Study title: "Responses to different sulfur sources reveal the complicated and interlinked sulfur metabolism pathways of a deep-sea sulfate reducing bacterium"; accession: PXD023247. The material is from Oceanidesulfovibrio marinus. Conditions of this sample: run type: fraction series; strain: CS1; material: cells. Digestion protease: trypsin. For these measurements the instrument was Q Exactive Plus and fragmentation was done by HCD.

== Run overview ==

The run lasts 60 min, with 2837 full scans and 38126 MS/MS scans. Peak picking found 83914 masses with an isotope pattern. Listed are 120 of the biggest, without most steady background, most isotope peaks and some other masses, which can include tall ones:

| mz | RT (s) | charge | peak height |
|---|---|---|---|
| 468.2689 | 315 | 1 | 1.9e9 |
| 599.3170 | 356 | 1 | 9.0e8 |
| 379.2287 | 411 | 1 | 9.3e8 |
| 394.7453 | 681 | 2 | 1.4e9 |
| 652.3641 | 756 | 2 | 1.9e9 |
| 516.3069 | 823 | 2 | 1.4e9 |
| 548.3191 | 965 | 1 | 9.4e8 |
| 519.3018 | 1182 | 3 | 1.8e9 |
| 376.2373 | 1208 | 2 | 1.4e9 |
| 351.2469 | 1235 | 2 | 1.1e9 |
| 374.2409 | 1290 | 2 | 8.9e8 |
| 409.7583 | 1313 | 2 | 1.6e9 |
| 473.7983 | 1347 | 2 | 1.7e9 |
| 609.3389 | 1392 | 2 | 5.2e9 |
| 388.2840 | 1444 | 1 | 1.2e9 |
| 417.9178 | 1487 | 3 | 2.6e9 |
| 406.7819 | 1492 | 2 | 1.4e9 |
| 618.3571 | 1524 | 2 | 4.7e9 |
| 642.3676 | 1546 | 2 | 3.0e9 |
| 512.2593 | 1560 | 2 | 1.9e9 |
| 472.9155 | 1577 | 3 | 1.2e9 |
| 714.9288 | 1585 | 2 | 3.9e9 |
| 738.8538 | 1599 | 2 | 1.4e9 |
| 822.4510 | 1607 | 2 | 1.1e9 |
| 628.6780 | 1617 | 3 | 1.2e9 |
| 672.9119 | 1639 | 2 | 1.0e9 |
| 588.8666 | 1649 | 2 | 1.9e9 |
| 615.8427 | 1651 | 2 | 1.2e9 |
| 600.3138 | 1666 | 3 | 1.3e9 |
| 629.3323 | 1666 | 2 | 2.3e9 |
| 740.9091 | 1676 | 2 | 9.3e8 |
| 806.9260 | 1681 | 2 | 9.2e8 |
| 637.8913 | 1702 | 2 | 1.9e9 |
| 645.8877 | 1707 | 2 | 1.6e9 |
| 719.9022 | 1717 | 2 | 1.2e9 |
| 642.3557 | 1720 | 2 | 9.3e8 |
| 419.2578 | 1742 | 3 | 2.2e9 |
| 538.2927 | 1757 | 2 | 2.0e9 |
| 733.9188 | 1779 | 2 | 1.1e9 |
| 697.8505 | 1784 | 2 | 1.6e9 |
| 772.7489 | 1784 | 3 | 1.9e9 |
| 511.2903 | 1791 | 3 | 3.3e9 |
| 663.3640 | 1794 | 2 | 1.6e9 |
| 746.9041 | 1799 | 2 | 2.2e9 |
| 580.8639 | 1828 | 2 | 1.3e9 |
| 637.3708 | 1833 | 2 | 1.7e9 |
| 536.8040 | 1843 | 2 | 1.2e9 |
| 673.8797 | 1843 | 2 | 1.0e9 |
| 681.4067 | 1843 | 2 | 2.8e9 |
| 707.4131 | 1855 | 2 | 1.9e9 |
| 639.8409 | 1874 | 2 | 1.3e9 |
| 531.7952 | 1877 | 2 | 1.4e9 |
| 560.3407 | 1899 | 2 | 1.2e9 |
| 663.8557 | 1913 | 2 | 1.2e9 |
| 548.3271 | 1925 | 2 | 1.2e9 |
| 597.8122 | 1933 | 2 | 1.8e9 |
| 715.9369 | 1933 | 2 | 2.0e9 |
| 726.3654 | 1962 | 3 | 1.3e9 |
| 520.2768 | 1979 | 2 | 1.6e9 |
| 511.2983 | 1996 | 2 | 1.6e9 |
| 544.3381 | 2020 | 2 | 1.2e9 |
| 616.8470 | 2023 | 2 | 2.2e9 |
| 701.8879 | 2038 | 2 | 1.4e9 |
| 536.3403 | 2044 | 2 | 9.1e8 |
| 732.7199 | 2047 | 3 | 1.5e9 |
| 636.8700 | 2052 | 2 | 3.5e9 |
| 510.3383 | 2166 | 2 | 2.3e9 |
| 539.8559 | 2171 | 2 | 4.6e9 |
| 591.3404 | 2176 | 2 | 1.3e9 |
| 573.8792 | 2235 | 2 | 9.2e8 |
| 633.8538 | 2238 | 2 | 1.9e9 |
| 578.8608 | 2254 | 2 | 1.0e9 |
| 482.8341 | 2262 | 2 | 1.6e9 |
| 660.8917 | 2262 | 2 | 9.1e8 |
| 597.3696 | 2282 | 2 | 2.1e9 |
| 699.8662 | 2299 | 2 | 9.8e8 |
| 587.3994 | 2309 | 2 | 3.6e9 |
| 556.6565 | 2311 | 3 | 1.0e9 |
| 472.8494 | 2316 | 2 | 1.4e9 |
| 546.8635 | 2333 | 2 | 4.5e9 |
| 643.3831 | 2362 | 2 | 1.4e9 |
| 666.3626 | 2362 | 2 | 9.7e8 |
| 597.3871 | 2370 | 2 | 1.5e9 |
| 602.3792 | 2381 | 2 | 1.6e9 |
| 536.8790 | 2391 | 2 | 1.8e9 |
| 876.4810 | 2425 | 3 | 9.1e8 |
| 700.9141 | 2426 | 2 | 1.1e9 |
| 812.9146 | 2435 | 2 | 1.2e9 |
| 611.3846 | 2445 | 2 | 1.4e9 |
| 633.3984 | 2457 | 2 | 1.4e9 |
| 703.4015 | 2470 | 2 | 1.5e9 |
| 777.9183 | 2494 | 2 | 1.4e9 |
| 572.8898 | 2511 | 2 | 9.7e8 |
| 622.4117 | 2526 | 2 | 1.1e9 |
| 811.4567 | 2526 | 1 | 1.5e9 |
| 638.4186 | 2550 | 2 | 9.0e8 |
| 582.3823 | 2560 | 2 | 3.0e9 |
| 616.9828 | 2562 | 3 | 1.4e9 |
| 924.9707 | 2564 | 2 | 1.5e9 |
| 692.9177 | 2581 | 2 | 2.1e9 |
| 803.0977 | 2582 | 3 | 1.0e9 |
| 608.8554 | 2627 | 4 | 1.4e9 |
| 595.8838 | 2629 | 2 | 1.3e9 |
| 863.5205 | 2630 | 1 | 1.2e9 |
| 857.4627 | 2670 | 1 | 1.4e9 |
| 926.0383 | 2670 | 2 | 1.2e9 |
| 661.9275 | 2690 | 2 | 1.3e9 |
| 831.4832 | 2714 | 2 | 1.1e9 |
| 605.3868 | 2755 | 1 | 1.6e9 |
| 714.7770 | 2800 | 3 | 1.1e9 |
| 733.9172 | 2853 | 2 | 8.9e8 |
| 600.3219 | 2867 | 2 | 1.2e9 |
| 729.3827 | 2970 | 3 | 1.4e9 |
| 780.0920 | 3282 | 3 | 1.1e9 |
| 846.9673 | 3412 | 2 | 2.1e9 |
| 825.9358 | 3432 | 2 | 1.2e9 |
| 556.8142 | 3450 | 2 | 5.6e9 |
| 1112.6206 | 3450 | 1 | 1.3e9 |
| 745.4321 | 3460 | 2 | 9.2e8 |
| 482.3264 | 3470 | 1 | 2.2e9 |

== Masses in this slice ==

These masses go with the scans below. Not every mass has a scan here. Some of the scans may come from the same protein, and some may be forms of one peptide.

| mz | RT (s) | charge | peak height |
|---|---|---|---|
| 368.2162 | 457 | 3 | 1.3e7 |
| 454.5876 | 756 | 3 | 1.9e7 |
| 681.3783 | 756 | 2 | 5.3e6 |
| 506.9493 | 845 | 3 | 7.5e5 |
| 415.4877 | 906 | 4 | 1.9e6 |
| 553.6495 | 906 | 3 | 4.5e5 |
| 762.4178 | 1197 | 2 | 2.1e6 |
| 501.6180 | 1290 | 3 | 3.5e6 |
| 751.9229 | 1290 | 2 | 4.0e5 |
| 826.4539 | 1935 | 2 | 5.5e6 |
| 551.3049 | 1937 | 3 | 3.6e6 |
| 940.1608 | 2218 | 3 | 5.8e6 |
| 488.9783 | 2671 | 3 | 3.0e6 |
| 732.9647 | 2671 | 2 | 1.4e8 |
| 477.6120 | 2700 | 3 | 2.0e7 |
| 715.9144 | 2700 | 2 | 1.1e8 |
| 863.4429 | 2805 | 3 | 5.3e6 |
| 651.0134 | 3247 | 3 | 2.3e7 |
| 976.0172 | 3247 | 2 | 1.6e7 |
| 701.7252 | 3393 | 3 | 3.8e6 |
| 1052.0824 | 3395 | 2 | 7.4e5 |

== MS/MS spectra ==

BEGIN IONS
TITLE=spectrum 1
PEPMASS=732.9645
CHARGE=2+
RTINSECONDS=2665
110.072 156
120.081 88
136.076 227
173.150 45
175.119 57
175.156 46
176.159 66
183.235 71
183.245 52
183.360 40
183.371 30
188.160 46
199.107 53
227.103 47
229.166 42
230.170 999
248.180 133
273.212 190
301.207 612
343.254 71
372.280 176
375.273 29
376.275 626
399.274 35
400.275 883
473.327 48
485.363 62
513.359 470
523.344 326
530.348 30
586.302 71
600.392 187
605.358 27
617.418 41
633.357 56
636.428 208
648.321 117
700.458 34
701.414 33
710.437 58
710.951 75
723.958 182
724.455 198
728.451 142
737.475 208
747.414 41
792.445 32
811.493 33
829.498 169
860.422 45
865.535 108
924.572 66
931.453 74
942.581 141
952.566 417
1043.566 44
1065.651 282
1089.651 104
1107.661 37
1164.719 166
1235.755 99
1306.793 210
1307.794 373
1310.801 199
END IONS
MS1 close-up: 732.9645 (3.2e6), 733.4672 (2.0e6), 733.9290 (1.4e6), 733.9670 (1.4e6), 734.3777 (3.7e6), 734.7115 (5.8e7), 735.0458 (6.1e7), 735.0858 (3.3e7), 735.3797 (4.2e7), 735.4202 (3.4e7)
Labelled peaks: Imm-F at 120.081; tag ion at 230.170; a1 at 273.212; b1 at 301.207; a2 at 372.280; y1 at 376.275; b2 at 400.275; a3 at 485.363; b3 at 513.359; y2 at 523.344; b4 at 600.392; y3 at 636.428; a5 at 700.458; b5-H2O at 710.437; p-H2O²⁺ at 723.958; p-NH3²⁺ at 724.455; b5 at 728.451; y4 at 737.475; b6-H2O at 811.493; b6 at 829.498; y5 at 865.535; b7-H2O at 924.572; b7 at 942.581; y6 at 952.566; y7 at 1065.651; b8 at 1089.651; y8 at 1164.719
Plausible peptides:
  (tmt)-AVISQTLFK(tmt), probability 99%

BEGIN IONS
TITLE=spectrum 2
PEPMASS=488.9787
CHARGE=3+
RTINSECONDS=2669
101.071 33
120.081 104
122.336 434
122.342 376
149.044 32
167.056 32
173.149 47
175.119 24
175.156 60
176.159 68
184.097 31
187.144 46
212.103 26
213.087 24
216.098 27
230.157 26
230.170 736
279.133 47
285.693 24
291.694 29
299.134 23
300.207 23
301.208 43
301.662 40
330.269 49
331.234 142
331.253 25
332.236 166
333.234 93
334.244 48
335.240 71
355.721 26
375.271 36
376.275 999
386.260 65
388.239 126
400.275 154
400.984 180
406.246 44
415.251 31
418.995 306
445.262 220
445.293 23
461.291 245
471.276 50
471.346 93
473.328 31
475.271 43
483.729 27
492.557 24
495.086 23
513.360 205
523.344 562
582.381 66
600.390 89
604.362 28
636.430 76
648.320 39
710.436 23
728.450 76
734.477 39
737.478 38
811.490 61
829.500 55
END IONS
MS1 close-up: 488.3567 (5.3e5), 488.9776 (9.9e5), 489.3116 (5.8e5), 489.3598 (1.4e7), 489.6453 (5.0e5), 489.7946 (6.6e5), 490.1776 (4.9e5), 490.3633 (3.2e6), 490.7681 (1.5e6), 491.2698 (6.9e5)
Same neutral mass as scan 1, in a different charge state and at about the same time. Shared peaks include that scan's b3, b4, b5, b6, y1, y2, y3 and y4.
Labelled peaks: Imm-Q at 101.071; Imm-F at 120.081; tag ion at 230.170; b1 at 301.208; y1 at 376.275; b2 at 400.275; b3 at 513.360; y2 at 523.344; b4-H2O at 582.381; b4 at 600.390; y3 at 636.430; b5-H2O at 710.436; b5 at 728.450; y4 at 737.478; b6-H2O at 811.490; b6 at 829.500
Plausible peptides:
  (tmt)-AVISQTLFK(tmt), probability 99%

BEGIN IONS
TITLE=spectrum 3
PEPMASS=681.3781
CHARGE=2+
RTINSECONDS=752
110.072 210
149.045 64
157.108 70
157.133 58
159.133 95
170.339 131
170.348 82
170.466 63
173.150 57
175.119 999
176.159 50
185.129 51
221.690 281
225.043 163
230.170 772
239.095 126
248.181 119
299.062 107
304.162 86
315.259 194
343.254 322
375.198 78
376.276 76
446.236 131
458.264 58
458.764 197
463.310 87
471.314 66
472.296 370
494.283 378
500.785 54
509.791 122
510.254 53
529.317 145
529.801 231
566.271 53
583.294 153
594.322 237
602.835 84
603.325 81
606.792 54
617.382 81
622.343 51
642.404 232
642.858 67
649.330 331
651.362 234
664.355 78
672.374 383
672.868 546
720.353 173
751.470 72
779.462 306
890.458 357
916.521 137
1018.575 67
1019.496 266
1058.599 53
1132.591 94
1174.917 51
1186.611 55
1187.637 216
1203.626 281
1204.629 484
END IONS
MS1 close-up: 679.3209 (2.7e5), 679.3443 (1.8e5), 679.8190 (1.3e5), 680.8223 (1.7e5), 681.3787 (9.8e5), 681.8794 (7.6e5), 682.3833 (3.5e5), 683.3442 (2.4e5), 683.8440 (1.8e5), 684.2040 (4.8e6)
Labelled peaks: Imm-H at 110.072; y1-H2O at 157.108; y1 at 175.119; tag ion at 230.170; y2 at 304.162; a1 at 315.259; b1 at 343.254; y3 at 375.198; y4 at 446.236; b6²⁺ at 458.764; b2 at 472.296; b7²⁺ at 494.283; y9²⁺ at 510.254; b3 at 529.317; b8²⁺ at 529.801; y5-NH3 at 566.271; y5 at 583.294; b9²⁺ at 594.322; b4 at 642.404; p-H2O²⁺ at 672.374; p-NH3²⁺ at 672.868; y6 at 720.353; a5 at 751.470; b5 at 779.462; y8 at 890.458; b6 at 916.521; y9 at 1019.496; b8 at 1058.599; b9 at 1187.637
Plausible peptides:
  (tmt)-LEGLHHAAER, probability 99%

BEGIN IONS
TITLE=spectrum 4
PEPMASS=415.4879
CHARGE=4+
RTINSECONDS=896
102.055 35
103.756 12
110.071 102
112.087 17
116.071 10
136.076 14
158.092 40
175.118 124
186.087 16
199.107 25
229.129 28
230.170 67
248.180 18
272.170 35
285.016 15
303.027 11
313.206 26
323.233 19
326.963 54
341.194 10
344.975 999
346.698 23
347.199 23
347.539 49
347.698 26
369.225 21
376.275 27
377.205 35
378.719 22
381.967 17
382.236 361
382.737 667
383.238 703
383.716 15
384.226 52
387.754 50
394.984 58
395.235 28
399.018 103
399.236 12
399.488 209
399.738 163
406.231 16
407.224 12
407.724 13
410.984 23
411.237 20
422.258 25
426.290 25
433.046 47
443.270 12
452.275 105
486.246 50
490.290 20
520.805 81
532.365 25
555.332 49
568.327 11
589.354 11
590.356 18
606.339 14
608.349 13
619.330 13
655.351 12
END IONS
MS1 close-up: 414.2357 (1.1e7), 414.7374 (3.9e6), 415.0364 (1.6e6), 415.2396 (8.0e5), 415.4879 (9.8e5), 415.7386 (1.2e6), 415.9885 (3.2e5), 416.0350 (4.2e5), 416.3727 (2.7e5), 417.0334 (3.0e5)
Labelled peaks: Imm-E at 102.055; Imm-H at 110.071; Imm-R-NH3 at 112.087; y1-NH3 at 158.092; y1 at 175.118; tag ion at 230.170; y3²⁺ at 323.233; y6³⁺ at 347.539; b1 at 377.205; y4²⁺ at 387.754; p-CH4SO⁴⁺ at 399.488; p-CH4SO⁴⁺ isotope at 399.738; p-H2O⁴⁺ at 410.984; p-H2O⁴⁺ isotope at 411.237; b2-CH4SO at 426.290; y5-H2O²⁺ at 443.270; y5²⁺ at 452.275; b2 at 490.290; y6²⁺ at 520.805; b3-CH4SO at 555.332; b3 at 619.330
Plausible peptides:
  (tmt)-M(ox)LEHEELK(tmt)R, probability 90%

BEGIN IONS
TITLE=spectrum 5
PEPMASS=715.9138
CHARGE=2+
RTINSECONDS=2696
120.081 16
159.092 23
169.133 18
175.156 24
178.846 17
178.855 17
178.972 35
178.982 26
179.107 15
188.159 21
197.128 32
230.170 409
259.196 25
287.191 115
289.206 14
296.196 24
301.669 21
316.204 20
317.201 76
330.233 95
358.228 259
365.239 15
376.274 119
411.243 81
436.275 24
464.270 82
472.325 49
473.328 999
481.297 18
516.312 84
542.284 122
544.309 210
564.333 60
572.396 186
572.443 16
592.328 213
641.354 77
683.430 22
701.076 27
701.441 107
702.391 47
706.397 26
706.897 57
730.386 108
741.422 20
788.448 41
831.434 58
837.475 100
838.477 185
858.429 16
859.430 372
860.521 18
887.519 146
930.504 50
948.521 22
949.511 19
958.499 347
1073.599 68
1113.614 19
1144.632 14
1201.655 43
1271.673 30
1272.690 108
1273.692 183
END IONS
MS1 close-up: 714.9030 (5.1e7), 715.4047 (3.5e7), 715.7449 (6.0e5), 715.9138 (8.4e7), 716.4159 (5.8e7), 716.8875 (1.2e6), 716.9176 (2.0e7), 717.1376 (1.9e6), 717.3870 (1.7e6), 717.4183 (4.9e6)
Labelled peaks: Imm-W at 159.092; internal VP-CO at 169.133; internal VP at 197.128; tag ion at 230.170; a1 at 259.196; b1 at 287.191; a2 at 330.233; b2 at 358.228; y1 at 376.274; y2 at 473.328; a3 at 516.312; b3 at 544.309; y3 at 572.396; y4-H2O at 683.430; y4 at 701.441; a4 at 702.391; b4 at 730.386; a5 at 831.434; b5 at 859.430; y5 at 887.519; a6 at 930.504; b6 at 958.499; y6 at 1073.599; y7 at 1144.632
Plausible peptides:
  (tmt)-GAWWEVPK(tmt), probability 99%

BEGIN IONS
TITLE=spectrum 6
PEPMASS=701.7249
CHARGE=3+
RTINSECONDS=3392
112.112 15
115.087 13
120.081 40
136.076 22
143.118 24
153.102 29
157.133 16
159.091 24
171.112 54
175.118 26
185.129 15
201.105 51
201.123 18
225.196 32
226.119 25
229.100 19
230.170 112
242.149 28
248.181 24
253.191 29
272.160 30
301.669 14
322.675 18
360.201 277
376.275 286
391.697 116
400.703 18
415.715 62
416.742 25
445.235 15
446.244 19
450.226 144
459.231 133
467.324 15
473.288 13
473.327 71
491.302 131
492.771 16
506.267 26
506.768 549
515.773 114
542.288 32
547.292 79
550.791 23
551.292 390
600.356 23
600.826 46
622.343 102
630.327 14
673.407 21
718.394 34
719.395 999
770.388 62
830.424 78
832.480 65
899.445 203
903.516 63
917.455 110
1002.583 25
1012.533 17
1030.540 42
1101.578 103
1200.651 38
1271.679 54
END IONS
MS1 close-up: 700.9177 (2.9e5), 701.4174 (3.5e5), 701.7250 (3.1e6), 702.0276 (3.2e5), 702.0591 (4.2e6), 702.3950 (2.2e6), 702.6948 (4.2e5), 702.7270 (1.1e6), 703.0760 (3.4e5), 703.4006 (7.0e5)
Labelled peaks: internal AV-CO at 143.118; internal LA-CO at 157.133; Imm-W at 159.091; internal AV at 171.112; internal LA at 185.129; internal PM-CO at 201.105; internal SL at 201.123; internal PM at 229.100; tag ion at 230.170; internal AVA at 242.149; internal SLA at 272.160; y4²⁺ at 360.201; y1 at 376.275; y5²⁺ at 416.742; b2 at 446.244; y2-H2O at 473.288; y2 at 491.302; b3 at 547.292; y3 at 622.343; y4 at 719.395; b5 at 830.424; y5 at 832.480; b6-H2O at 899.445; y6 at 903.516; b6 at 917.455; y7 at 1002.583; b7-H2O at 1012.533; b7 at 1030.540; b8 at 1101.578; b9 at 1200.651; b10 at 1271.679
Plausible peptides:
  (tmt)-TDTPWSLAVAIPMDK(tmt), probability 99%

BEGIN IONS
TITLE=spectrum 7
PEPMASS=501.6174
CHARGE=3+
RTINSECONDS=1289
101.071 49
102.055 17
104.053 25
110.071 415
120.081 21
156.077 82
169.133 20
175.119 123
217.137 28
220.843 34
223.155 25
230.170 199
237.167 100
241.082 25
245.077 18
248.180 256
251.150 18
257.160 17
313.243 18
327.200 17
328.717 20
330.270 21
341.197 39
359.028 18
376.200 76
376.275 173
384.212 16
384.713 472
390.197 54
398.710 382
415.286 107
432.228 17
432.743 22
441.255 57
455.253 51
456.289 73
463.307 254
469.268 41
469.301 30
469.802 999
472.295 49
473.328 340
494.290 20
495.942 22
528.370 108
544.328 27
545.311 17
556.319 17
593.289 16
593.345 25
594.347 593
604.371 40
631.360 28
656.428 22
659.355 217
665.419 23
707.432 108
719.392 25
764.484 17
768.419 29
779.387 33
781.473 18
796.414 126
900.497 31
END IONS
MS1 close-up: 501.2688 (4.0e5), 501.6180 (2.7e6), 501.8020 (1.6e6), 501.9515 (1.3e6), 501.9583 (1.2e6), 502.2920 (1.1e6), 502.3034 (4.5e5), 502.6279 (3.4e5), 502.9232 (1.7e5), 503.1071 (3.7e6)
Labelled peaks: Imm-M at 104.053; Imm-H at 110.071; y2-H2O²⁺ at 223.155; tag ion at 230.170; y1 at 376.275; b5-NH3²⁺ at 390.197; b5²⁺ at 398.710; b2 at 432.228; b6²⁺ at 455.253; y2 at 463.307; p-NH3³⁺ at 495.942; b3 at 545.311; y3 at 594.347; a4 at 631.360; b4 at 659.355; y4 at 707.432; a5 at 768.419; b5-NH3 at 779.387; b5 at 796.414
Plausible peptides:
  (tmt)-DSLNHIMSK(tmt), probability 99%

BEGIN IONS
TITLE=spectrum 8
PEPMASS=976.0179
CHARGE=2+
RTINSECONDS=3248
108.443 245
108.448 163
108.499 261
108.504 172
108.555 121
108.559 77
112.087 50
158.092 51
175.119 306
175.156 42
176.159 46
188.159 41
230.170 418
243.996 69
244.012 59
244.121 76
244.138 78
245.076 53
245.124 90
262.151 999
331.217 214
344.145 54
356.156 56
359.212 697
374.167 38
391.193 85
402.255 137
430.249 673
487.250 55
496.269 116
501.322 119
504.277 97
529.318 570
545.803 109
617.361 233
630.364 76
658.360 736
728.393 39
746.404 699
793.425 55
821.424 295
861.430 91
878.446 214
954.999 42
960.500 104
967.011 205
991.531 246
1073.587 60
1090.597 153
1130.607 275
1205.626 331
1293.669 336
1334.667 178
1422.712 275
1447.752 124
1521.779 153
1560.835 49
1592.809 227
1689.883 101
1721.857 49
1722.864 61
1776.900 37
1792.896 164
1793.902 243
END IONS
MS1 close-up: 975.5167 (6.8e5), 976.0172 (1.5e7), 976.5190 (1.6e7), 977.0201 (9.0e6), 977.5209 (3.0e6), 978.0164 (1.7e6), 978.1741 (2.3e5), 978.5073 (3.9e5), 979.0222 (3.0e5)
Labelled peaks: Imm-R-NH3 at 112.087; y1-NH3 at 158.092; y1 at 175.119; tag ion at 230.170; y2-H2O at 244.138; internal DE at 245.076; y2-NH3 at 245.124; y2 at 262.151; a1 at 331.217; internal VDE at 344.145; b1 at 359.212; y3-NH3 at 374.167; y3 at 391.193; a2 at 402.255; b2 at 430.249; y4-NH3 at 487.250; a3 at 501.322; y4 at 504.277; b3 at 529.318; y5 at 617.361; a4 at 630.364; b4 at 658.360; y6-H2O at 728.393; y6 at 746.404; a5 at 793.425; b5 at 821.424; y7 at 861.430; b6 at 878.446; y8 at 960.500; p-H2O²⁺ at 967.011; b7 at 991.531; y9 at 1073.587; b8 at 1090.597; y10 at 1130.607; b9 at 1205.626; y11 at 1293.669; b10 at 1334.667; y12 at 1422.712; b11 at 1447.752; y13 at 1521.779; b12 at 1560.835; y14 at 1592.809; b13 at 1689.883; b14 at 1776.900
Plausible peptides:
  (tmt)-EAVEYGLVDEILESR, probability 99%

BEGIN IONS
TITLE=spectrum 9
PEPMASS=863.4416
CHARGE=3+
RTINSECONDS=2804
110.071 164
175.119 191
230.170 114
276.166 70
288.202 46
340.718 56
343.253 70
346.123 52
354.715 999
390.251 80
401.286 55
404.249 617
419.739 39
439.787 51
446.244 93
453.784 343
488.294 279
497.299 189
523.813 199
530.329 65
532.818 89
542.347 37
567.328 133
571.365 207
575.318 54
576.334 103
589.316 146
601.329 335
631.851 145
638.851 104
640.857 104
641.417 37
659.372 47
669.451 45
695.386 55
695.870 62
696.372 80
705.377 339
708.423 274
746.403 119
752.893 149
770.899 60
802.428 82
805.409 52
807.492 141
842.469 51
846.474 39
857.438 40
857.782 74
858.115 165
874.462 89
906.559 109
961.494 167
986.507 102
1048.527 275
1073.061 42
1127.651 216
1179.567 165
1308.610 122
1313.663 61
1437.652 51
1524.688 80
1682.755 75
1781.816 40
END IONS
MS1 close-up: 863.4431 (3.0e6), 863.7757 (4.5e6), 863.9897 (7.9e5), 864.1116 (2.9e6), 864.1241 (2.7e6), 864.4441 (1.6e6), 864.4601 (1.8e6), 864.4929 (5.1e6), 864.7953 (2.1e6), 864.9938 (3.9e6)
Labelled peaks: Imm-H at 110.071; y1 at 175.119; tag ion at 230.170; y2 at 288.202; internal SEE at 346.123; b4²⁺ at 354.715; y3 at 401.286; b5²⁺ at 404.249; b6²⁺ at 453.784; b7-H2O²⁺ at 488.294; b7²⁺ at 497.299; b8-H2O²⁺ at 523.813; y4 at 530.329; b8²⁺ at 532.818; b9-H2O²⁺ at 567.328; b3 at 571.365; b9²⁺ at 576.334; b10-H2O²⁺ at 631.851; b10²⁺ at 640.857; y5 at 659.372; b11-H2O²⁺ at 696.372; b11²⁺ at 705.377; b4 at 708.423; y6 at 746.403; b12²⁺ at 770.899; b13-H2O²⁺ at 805.409; b5 at 807.492; p-H2O³⁺ at 857.438; y7 at 874.462; b6 at 906.559; y8 at 961.494; y9 at 1048.527; y10 at 1179.567; y11 at 1308.610; y12 at 1437.652; y13 at 1524.688; y15 at 1682.755; y16 at 1781.816
Plausible peptides:
  (tmt)-VLEHVVSASEEMSSQSEELLR, probability 98%

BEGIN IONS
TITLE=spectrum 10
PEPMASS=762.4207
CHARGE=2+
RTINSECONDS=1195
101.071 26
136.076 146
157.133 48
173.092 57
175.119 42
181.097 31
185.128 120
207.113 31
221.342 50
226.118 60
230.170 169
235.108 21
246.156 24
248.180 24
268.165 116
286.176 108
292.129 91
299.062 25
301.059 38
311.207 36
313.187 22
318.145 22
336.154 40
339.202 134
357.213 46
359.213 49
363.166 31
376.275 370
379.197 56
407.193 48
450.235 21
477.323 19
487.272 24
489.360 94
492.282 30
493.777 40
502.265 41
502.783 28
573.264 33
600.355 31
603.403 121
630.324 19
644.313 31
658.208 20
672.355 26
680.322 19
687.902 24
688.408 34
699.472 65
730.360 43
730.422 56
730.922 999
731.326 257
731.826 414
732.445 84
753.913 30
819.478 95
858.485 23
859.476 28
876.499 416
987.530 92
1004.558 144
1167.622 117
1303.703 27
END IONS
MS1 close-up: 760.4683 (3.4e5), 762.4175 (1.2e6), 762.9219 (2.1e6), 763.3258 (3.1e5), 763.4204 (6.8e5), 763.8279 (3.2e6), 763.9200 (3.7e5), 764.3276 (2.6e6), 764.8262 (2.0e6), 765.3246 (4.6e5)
Labelled peaks: Imm-Q at 101.071; Imm-Y at 136.076; a2 at 157.133; internal AT at 173.092; b2 at 185.128; internal AY-CO at 207.113; tag ion at 230.170; internal AY at 235.108; b3-H2O at 268.165; b3 at 286.176; internal YQ at 292.129; internal TAY-H2O at 318.145; internal TAY at 336.154; b4-H2O at 339.202; b4 at 357.213; internal AYQ at 363.166; y1 at 376.275; internal ATAY at 407.193; y2 at 489.360; y7-H2O²⁺ at 493.777; b5-H2O at 502.265; y7²⁺ at 502.783; y3 at 603.403; b6-H2O at 630.324; y4 at 732.445; y5 at 819.478; y6-H2O at 858.485; y6-NH3 at 859.476; y6 at 876.499; y7-NH3 at 987.530; y7 at 1004.558; y8 at 1167.622
Plausible peptides:
  IATAYQGSENIK(tmt), probability 99%

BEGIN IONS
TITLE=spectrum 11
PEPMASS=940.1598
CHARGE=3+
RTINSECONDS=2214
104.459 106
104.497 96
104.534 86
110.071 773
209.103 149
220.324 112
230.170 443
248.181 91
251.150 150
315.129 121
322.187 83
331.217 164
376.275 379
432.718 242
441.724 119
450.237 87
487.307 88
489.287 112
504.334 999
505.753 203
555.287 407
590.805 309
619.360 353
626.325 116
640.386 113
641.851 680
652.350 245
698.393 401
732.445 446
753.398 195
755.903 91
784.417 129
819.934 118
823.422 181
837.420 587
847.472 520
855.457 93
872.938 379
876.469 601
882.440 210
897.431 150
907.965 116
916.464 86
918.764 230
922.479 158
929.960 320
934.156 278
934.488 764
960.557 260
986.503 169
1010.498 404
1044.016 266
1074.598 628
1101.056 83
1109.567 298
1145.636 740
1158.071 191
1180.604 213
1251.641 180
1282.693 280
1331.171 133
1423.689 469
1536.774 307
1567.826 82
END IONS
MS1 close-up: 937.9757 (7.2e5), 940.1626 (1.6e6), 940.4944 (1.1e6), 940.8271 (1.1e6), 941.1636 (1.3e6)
Labelled peaks: Imm-H at 110.071; internal HA at 209.103; tag ion at 230.170; internal LH at 251.150; internal AAGD at 315.129; internal LHA at 322.187; b1 at 331.217; y1 at 376.275; y2-NH3 at 487.307; b3 at 489.287; y2 at 504.334; y3 at 619.360; y9²⁺ at 641.851; b4 at 652.350; y10²⁺ at 698.393; y4 at 732.445; b5 at 753.398; y11²⁺ at 755.903; y12²⁺ at 784.417; y13²⁺ at 819.934; b14²⁺ at 837.420; y5 at 847.472; y14²⁺ at 855.457; b15²⁺ at 872.938; b6 at 882.440; b16²⁺ at 929.960; p-H2O³⁺ at 934.156; p-NH3³⁺ at 934.488; y6 at 960.557; b17²⁺ at 986.503; b7 at 1010.498; b18²⁺ at 1044.016; y7 at 1074.598; b8 at 1109.567; y8 at 1145.636; b20²⁺ at 1158.071; b9 at 1180.604; b10 at 1251.641; y9 at 1282.693; b12 at 1423.689; b13 at 1536.774; y12 at 1567.826
Plausible peptides:
  (tmt)-TSAYTEQVAAGDLHANLDIDQK(tmt), probability 99%

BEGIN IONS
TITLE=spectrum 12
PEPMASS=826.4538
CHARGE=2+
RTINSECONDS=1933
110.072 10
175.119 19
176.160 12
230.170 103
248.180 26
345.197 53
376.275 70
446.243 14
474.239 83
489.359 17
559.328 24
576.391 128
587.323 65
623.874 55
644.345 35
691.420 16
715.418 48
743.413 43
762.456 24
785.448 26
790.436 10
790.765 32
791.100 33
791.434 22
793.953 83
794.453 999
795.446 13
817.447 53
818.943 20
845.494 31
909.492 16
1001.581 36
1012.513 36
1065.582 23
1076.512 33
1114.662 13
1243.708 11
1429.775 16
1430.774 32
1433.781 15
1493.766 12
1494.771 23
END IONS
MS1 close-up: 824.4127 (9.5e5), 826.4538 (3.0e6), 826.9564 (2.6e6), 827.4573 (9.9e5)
Labelled peaks: tag ion at 230.170; b1 at 345.197; y1 at 376.275; a2 at 446.243; b2 at 474.239; y2 at 489.359; a3 at 559.328; y3 at 576.391; b3 at 587.323; b4 at 644.345; y4 at 691.420; a5 at 715.418; b5 at 743.413; y5 at 762.456; p-CH4SO²⁺ at 794.453; p-H2O²⁺ at 817.447; y6-CH4SO at 845.494; y6 at 909.492; y8-CH4SO at 1001.581; b8-CH4SO at 1012.513; y8 at 1065.582; b8 at 1076.512; y9-CH4SO at 1114.662; y10-CH4SO at 1243.708
Plausible peptides:
  (tmt)-DEIGVM(ox)ADSLK(tmt), probability 99%

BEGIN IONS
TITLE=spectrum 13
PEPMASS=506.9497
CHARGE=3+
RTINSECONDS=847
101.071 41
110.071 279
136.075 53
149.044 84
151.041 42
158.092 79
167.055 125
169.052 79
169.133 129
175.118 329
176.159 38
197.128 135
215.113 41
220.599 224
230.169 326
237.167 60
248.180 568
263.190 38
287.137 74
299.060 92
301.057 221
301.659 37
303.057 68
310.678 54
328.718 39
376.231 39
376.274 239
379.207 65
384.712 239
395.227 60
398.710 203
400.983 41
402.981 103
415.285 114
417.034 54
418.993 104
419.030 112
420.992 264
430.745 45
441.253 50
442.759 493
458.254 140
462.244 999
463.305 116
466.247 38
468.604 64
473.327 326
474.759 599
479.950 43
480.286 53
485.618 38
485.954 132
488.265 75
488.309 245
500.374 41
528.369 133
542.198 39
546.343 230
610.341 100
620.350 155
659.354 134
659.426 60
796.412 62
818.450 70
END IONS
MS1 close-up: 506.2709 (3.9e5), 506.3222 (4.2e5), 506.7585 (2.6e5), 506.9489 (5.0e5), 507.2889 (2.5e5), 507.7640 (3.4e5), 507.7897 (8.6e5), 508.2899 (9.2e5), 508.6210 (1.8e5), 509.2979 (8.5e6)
Compared with scan 7, the neutral mass is about 16.00 Da heavier. Shared peaks include scan 7's b4, b5, b5²⁺, y1 and y2. Shifted by that mass: scan 7's y3 to 610.341.
Labelled peaks: Imm-H at 110.071; tag ion at 230.169; y1 at 376.274; b5²⁺ at 398.710; y5²⁺ at 430.745; y2 at 463.305; p-CH4SO³⁺ at 485.618; y3-CH4SO at 546.343; y3 at 610.341; b4 at 659.354; y4-CH4SO at 659.426; b5 at 796.412
Plausible peptides:
  (tmt)-DSLNHIM(ox)SK(tmt), probability 90%

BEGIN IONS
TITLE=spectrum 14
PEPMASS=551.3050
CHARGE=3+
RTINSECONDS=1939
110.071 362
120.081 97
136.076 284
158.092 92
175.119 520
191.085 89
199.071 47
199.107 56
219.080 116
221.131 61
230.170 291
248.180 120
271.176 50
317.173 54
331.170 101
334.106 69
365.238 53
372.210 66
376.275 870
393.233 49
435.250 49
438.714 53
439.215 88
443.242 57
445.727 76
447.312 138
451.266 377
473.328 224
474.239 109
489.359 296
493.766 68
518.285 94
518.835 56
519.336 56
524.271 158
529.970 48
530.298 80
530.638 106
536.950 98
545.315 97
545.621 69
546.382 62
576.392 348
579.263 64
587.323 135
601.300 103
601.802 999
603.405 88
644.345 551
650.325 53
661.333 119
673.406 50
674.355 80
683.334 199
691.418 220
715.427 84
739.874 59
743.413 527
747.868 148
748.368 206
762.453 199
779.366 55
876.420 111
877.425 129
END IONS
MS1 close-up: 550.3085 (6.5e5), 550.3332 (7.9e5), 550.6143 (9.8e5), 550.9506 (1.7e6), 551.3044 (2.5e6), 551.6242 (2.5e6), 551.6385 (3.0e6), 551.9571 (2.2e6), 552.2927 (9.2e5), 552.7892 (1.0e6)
The same neutral mass as scan 12, in a different charge state and at about the same time. Recurring here: that scan's b3, b4, b5, y1, y2, y3, y4 and y5.
Labelled peaks: tag ion at 230.170; internal M(ox)AD at 334.106; y1 at 376.275; b2 at 474.239; y2 at 489.359; p-CH4SO³⁺ at 529.970; y3 at 576.392; b3 at 587.323; b4 at 644.345; y4-H2O at 673.406; y4 at 691.418; b5 at 743.413; y5 at 762.453
Plausible peptides:
  (tmt)-DEIGVM(ox)ADSLK(tmt), probability 99%

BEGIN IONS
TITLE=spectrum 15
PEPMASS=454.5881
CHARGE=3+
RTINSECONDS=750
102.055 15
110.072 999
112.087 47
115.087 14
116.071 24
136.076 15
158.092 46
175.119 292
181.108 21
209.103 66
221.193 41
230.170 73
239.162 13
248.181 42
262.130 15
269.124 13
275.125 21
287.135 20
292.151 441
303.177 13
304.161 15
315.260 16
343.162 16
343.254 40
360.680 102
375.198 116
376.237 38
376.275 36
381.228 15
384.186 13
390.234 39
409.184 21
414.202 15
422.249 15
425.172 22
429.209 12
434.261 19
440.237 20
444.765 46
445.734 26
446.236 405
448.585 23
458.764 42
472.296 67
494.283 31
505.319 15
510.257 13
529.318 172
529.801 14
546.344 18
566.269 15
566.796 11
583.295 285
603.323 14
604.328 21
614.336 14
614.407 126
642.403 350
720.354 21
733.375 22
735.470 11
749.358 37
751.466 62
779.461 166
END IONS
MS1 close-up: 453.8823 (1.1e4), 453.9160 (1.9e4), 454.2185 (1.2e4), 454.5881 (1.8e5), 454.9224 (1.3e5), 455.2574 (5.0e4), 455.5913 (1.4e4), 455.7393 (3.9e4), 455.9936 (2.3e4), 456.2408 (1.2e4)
Same neutral mass as scan 3, in a different charge state and at about the same time. The peaks in common include scan 3's b8²⁺, y1, y2, y3, y4, y5, y6 and y9²⁺.
Labelled peaks: Imm-E at 102.055; Imm-H at 110.072; Imm-R-NH3 at 112.087; y1-NH3 at 158.092; y1 at 175.119; internal HA-CO at 181.108; internal HA at 209.103; tag ion at 230.170; internal HH at 275.125; y2-NH3 at 287.135; y5²⁺ at 292.151; y2 at 304.161; a1 at 315.260; b1 at 343.254; y6²⁺ at 360.680; y3 at 375.198; b5-H2O²⁺ at 381.228; b5²⁺ at 390.234; internal HAAE at 409.184; y4-NH3 at 429.209; y8²⁺ at 445.734; y4 at 446.236; p-H2O³⁺ at 448.585; b6²⁺ at 458.764; b2 at 472.296; b7²⁺ at 494.283; y9²⁺ at 510.257; b3 at 529.318; b8²⁺ at 529.801; y5-NH3 at 566.269; y5 at 583.295; a4 at 614.407; b4 at 642.403; y6 at 720.354; a5 at 751.466; b5 at 779.461
Plausible peptides:
  (tmt)-LEGLHHAAER, probability 99%

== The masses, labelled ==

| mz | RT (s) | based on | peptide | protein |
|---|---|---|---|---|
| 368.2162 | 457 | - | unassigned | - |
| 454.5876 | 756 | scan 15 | (tmt)-LEGLHHAAER | HAMP domain-containing protein (A0ABX6NJH4) |
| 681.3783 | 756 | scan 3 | (tmt)-LEGLHHAAER | HAMP domain-containing protein (A0ABX6NJH4) |
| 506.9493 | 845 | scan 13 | (tmt)-DSLNHIM(ox)SK(tmt) | clpP |
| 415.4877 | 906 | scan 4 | (tmt)-M(ox)LEHEELK(tmt)R | Type IV pili twitching motility protein PilT (A0A6P1ZDP4) |
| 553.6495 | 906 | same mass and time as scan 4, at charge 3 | (tmt)-M(ox)LEHEELK(tmt)R | Type IV pili twitching motility protein PilT (A0A6P1ZDP4) |
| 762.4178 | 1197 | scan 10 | IATAYQGSENIK(tmt) | HAMP domain-containing protein (A0ABX6NJH4) |
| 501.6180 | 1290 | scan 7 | (tmt)-DSLNHIMSK(tmt) | clpP |
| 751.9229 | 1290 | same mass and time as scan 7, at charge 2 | (tmt)-DSLNHIMSK(tmt) | clpP |
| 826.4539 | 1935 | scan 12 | (tmt)-DEIGVM(ox)ADSLK(tmt) | HAMP domain-containing protein (A0ABX6NJH4) |
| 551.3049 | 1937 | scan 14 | (tmt)-DEIGVM(ox)ADSLK(tmt) | HAMP domain-containing protein (A0ABX6NJH4) |
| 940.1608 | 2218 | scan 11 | (tmt)-TSAYTEQVAAGDLHANLDIDQK(tmt) | HAMP domain-containing protein (A0ABX6NJH4) |
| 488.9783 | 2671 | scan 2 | (tmt)-AVISQTLFK(tmt) | Type IV pili twitching motility protein PilT (A0A6P1ZDP4) |
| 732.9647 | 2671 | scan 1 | (tmt)-AVISQTLFK(tmt) | Type IV pili twitching motility protein PilT (A0A6P1ZDP4) |
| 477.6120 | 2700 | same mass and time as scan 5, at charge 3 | (tmt)-GAWWEVPK(tmt) | HAMP domain-containing protein (A0ABX6NJH4) |
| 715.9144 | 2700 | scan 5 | (tmt)-GAWWEVPK(tmt) | HAMP domain-containing protein (A0ABX6NJH4) |
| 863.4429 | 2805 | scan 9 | (tmt)-VLEHVVSASEEMSSQSEELLR | HAMP domain-containing protein (A0ABX6NJH4) |
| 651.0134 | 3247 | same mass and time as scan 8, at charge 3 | (tmt)-EAVEYGLVDEILESR | clpP |
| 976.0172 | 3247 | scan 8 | (tmt)-EAVEYGLVDEILESR | clpP |
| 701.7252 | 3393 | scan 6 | (tmt)-TDTPWSLAVAIPMDK(tmt) | HAMP domain-containing protein (A0ABX6NJH4) |
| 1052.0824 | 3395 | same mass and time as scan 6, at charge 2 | (tmt)-TDTPWSLAVAIPMDK(tmt) | HAMP domain-containing protein (A0ABX6NJH4) |

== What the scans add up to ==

- Scans 1, 2 and 4: 2 peptides of Type IV pili twitching motility protein PilT (DQK91_14975, A0A6P1ZDP4). These scans cover residues 42-50 and 263-271 of its 364 residues.
- Scans 3, 5, 6, 9, 10, 11, 12, 14 and 15: 7 peptides of HAMP domain-containing protein (E8L03_16170, A0ABX6NJH4). These scans cover residues 143-162, 294-308, 349-381, 427-436 and 440-460 of its 715 residues.
- Scans 7, 8 and 13: 2 peptides of ATP-dependent Clp protease proteolytic subunit (clpP, A0A6P1ZFE2). These scans cover residues 150-158 and 181-195 of its 200 residues.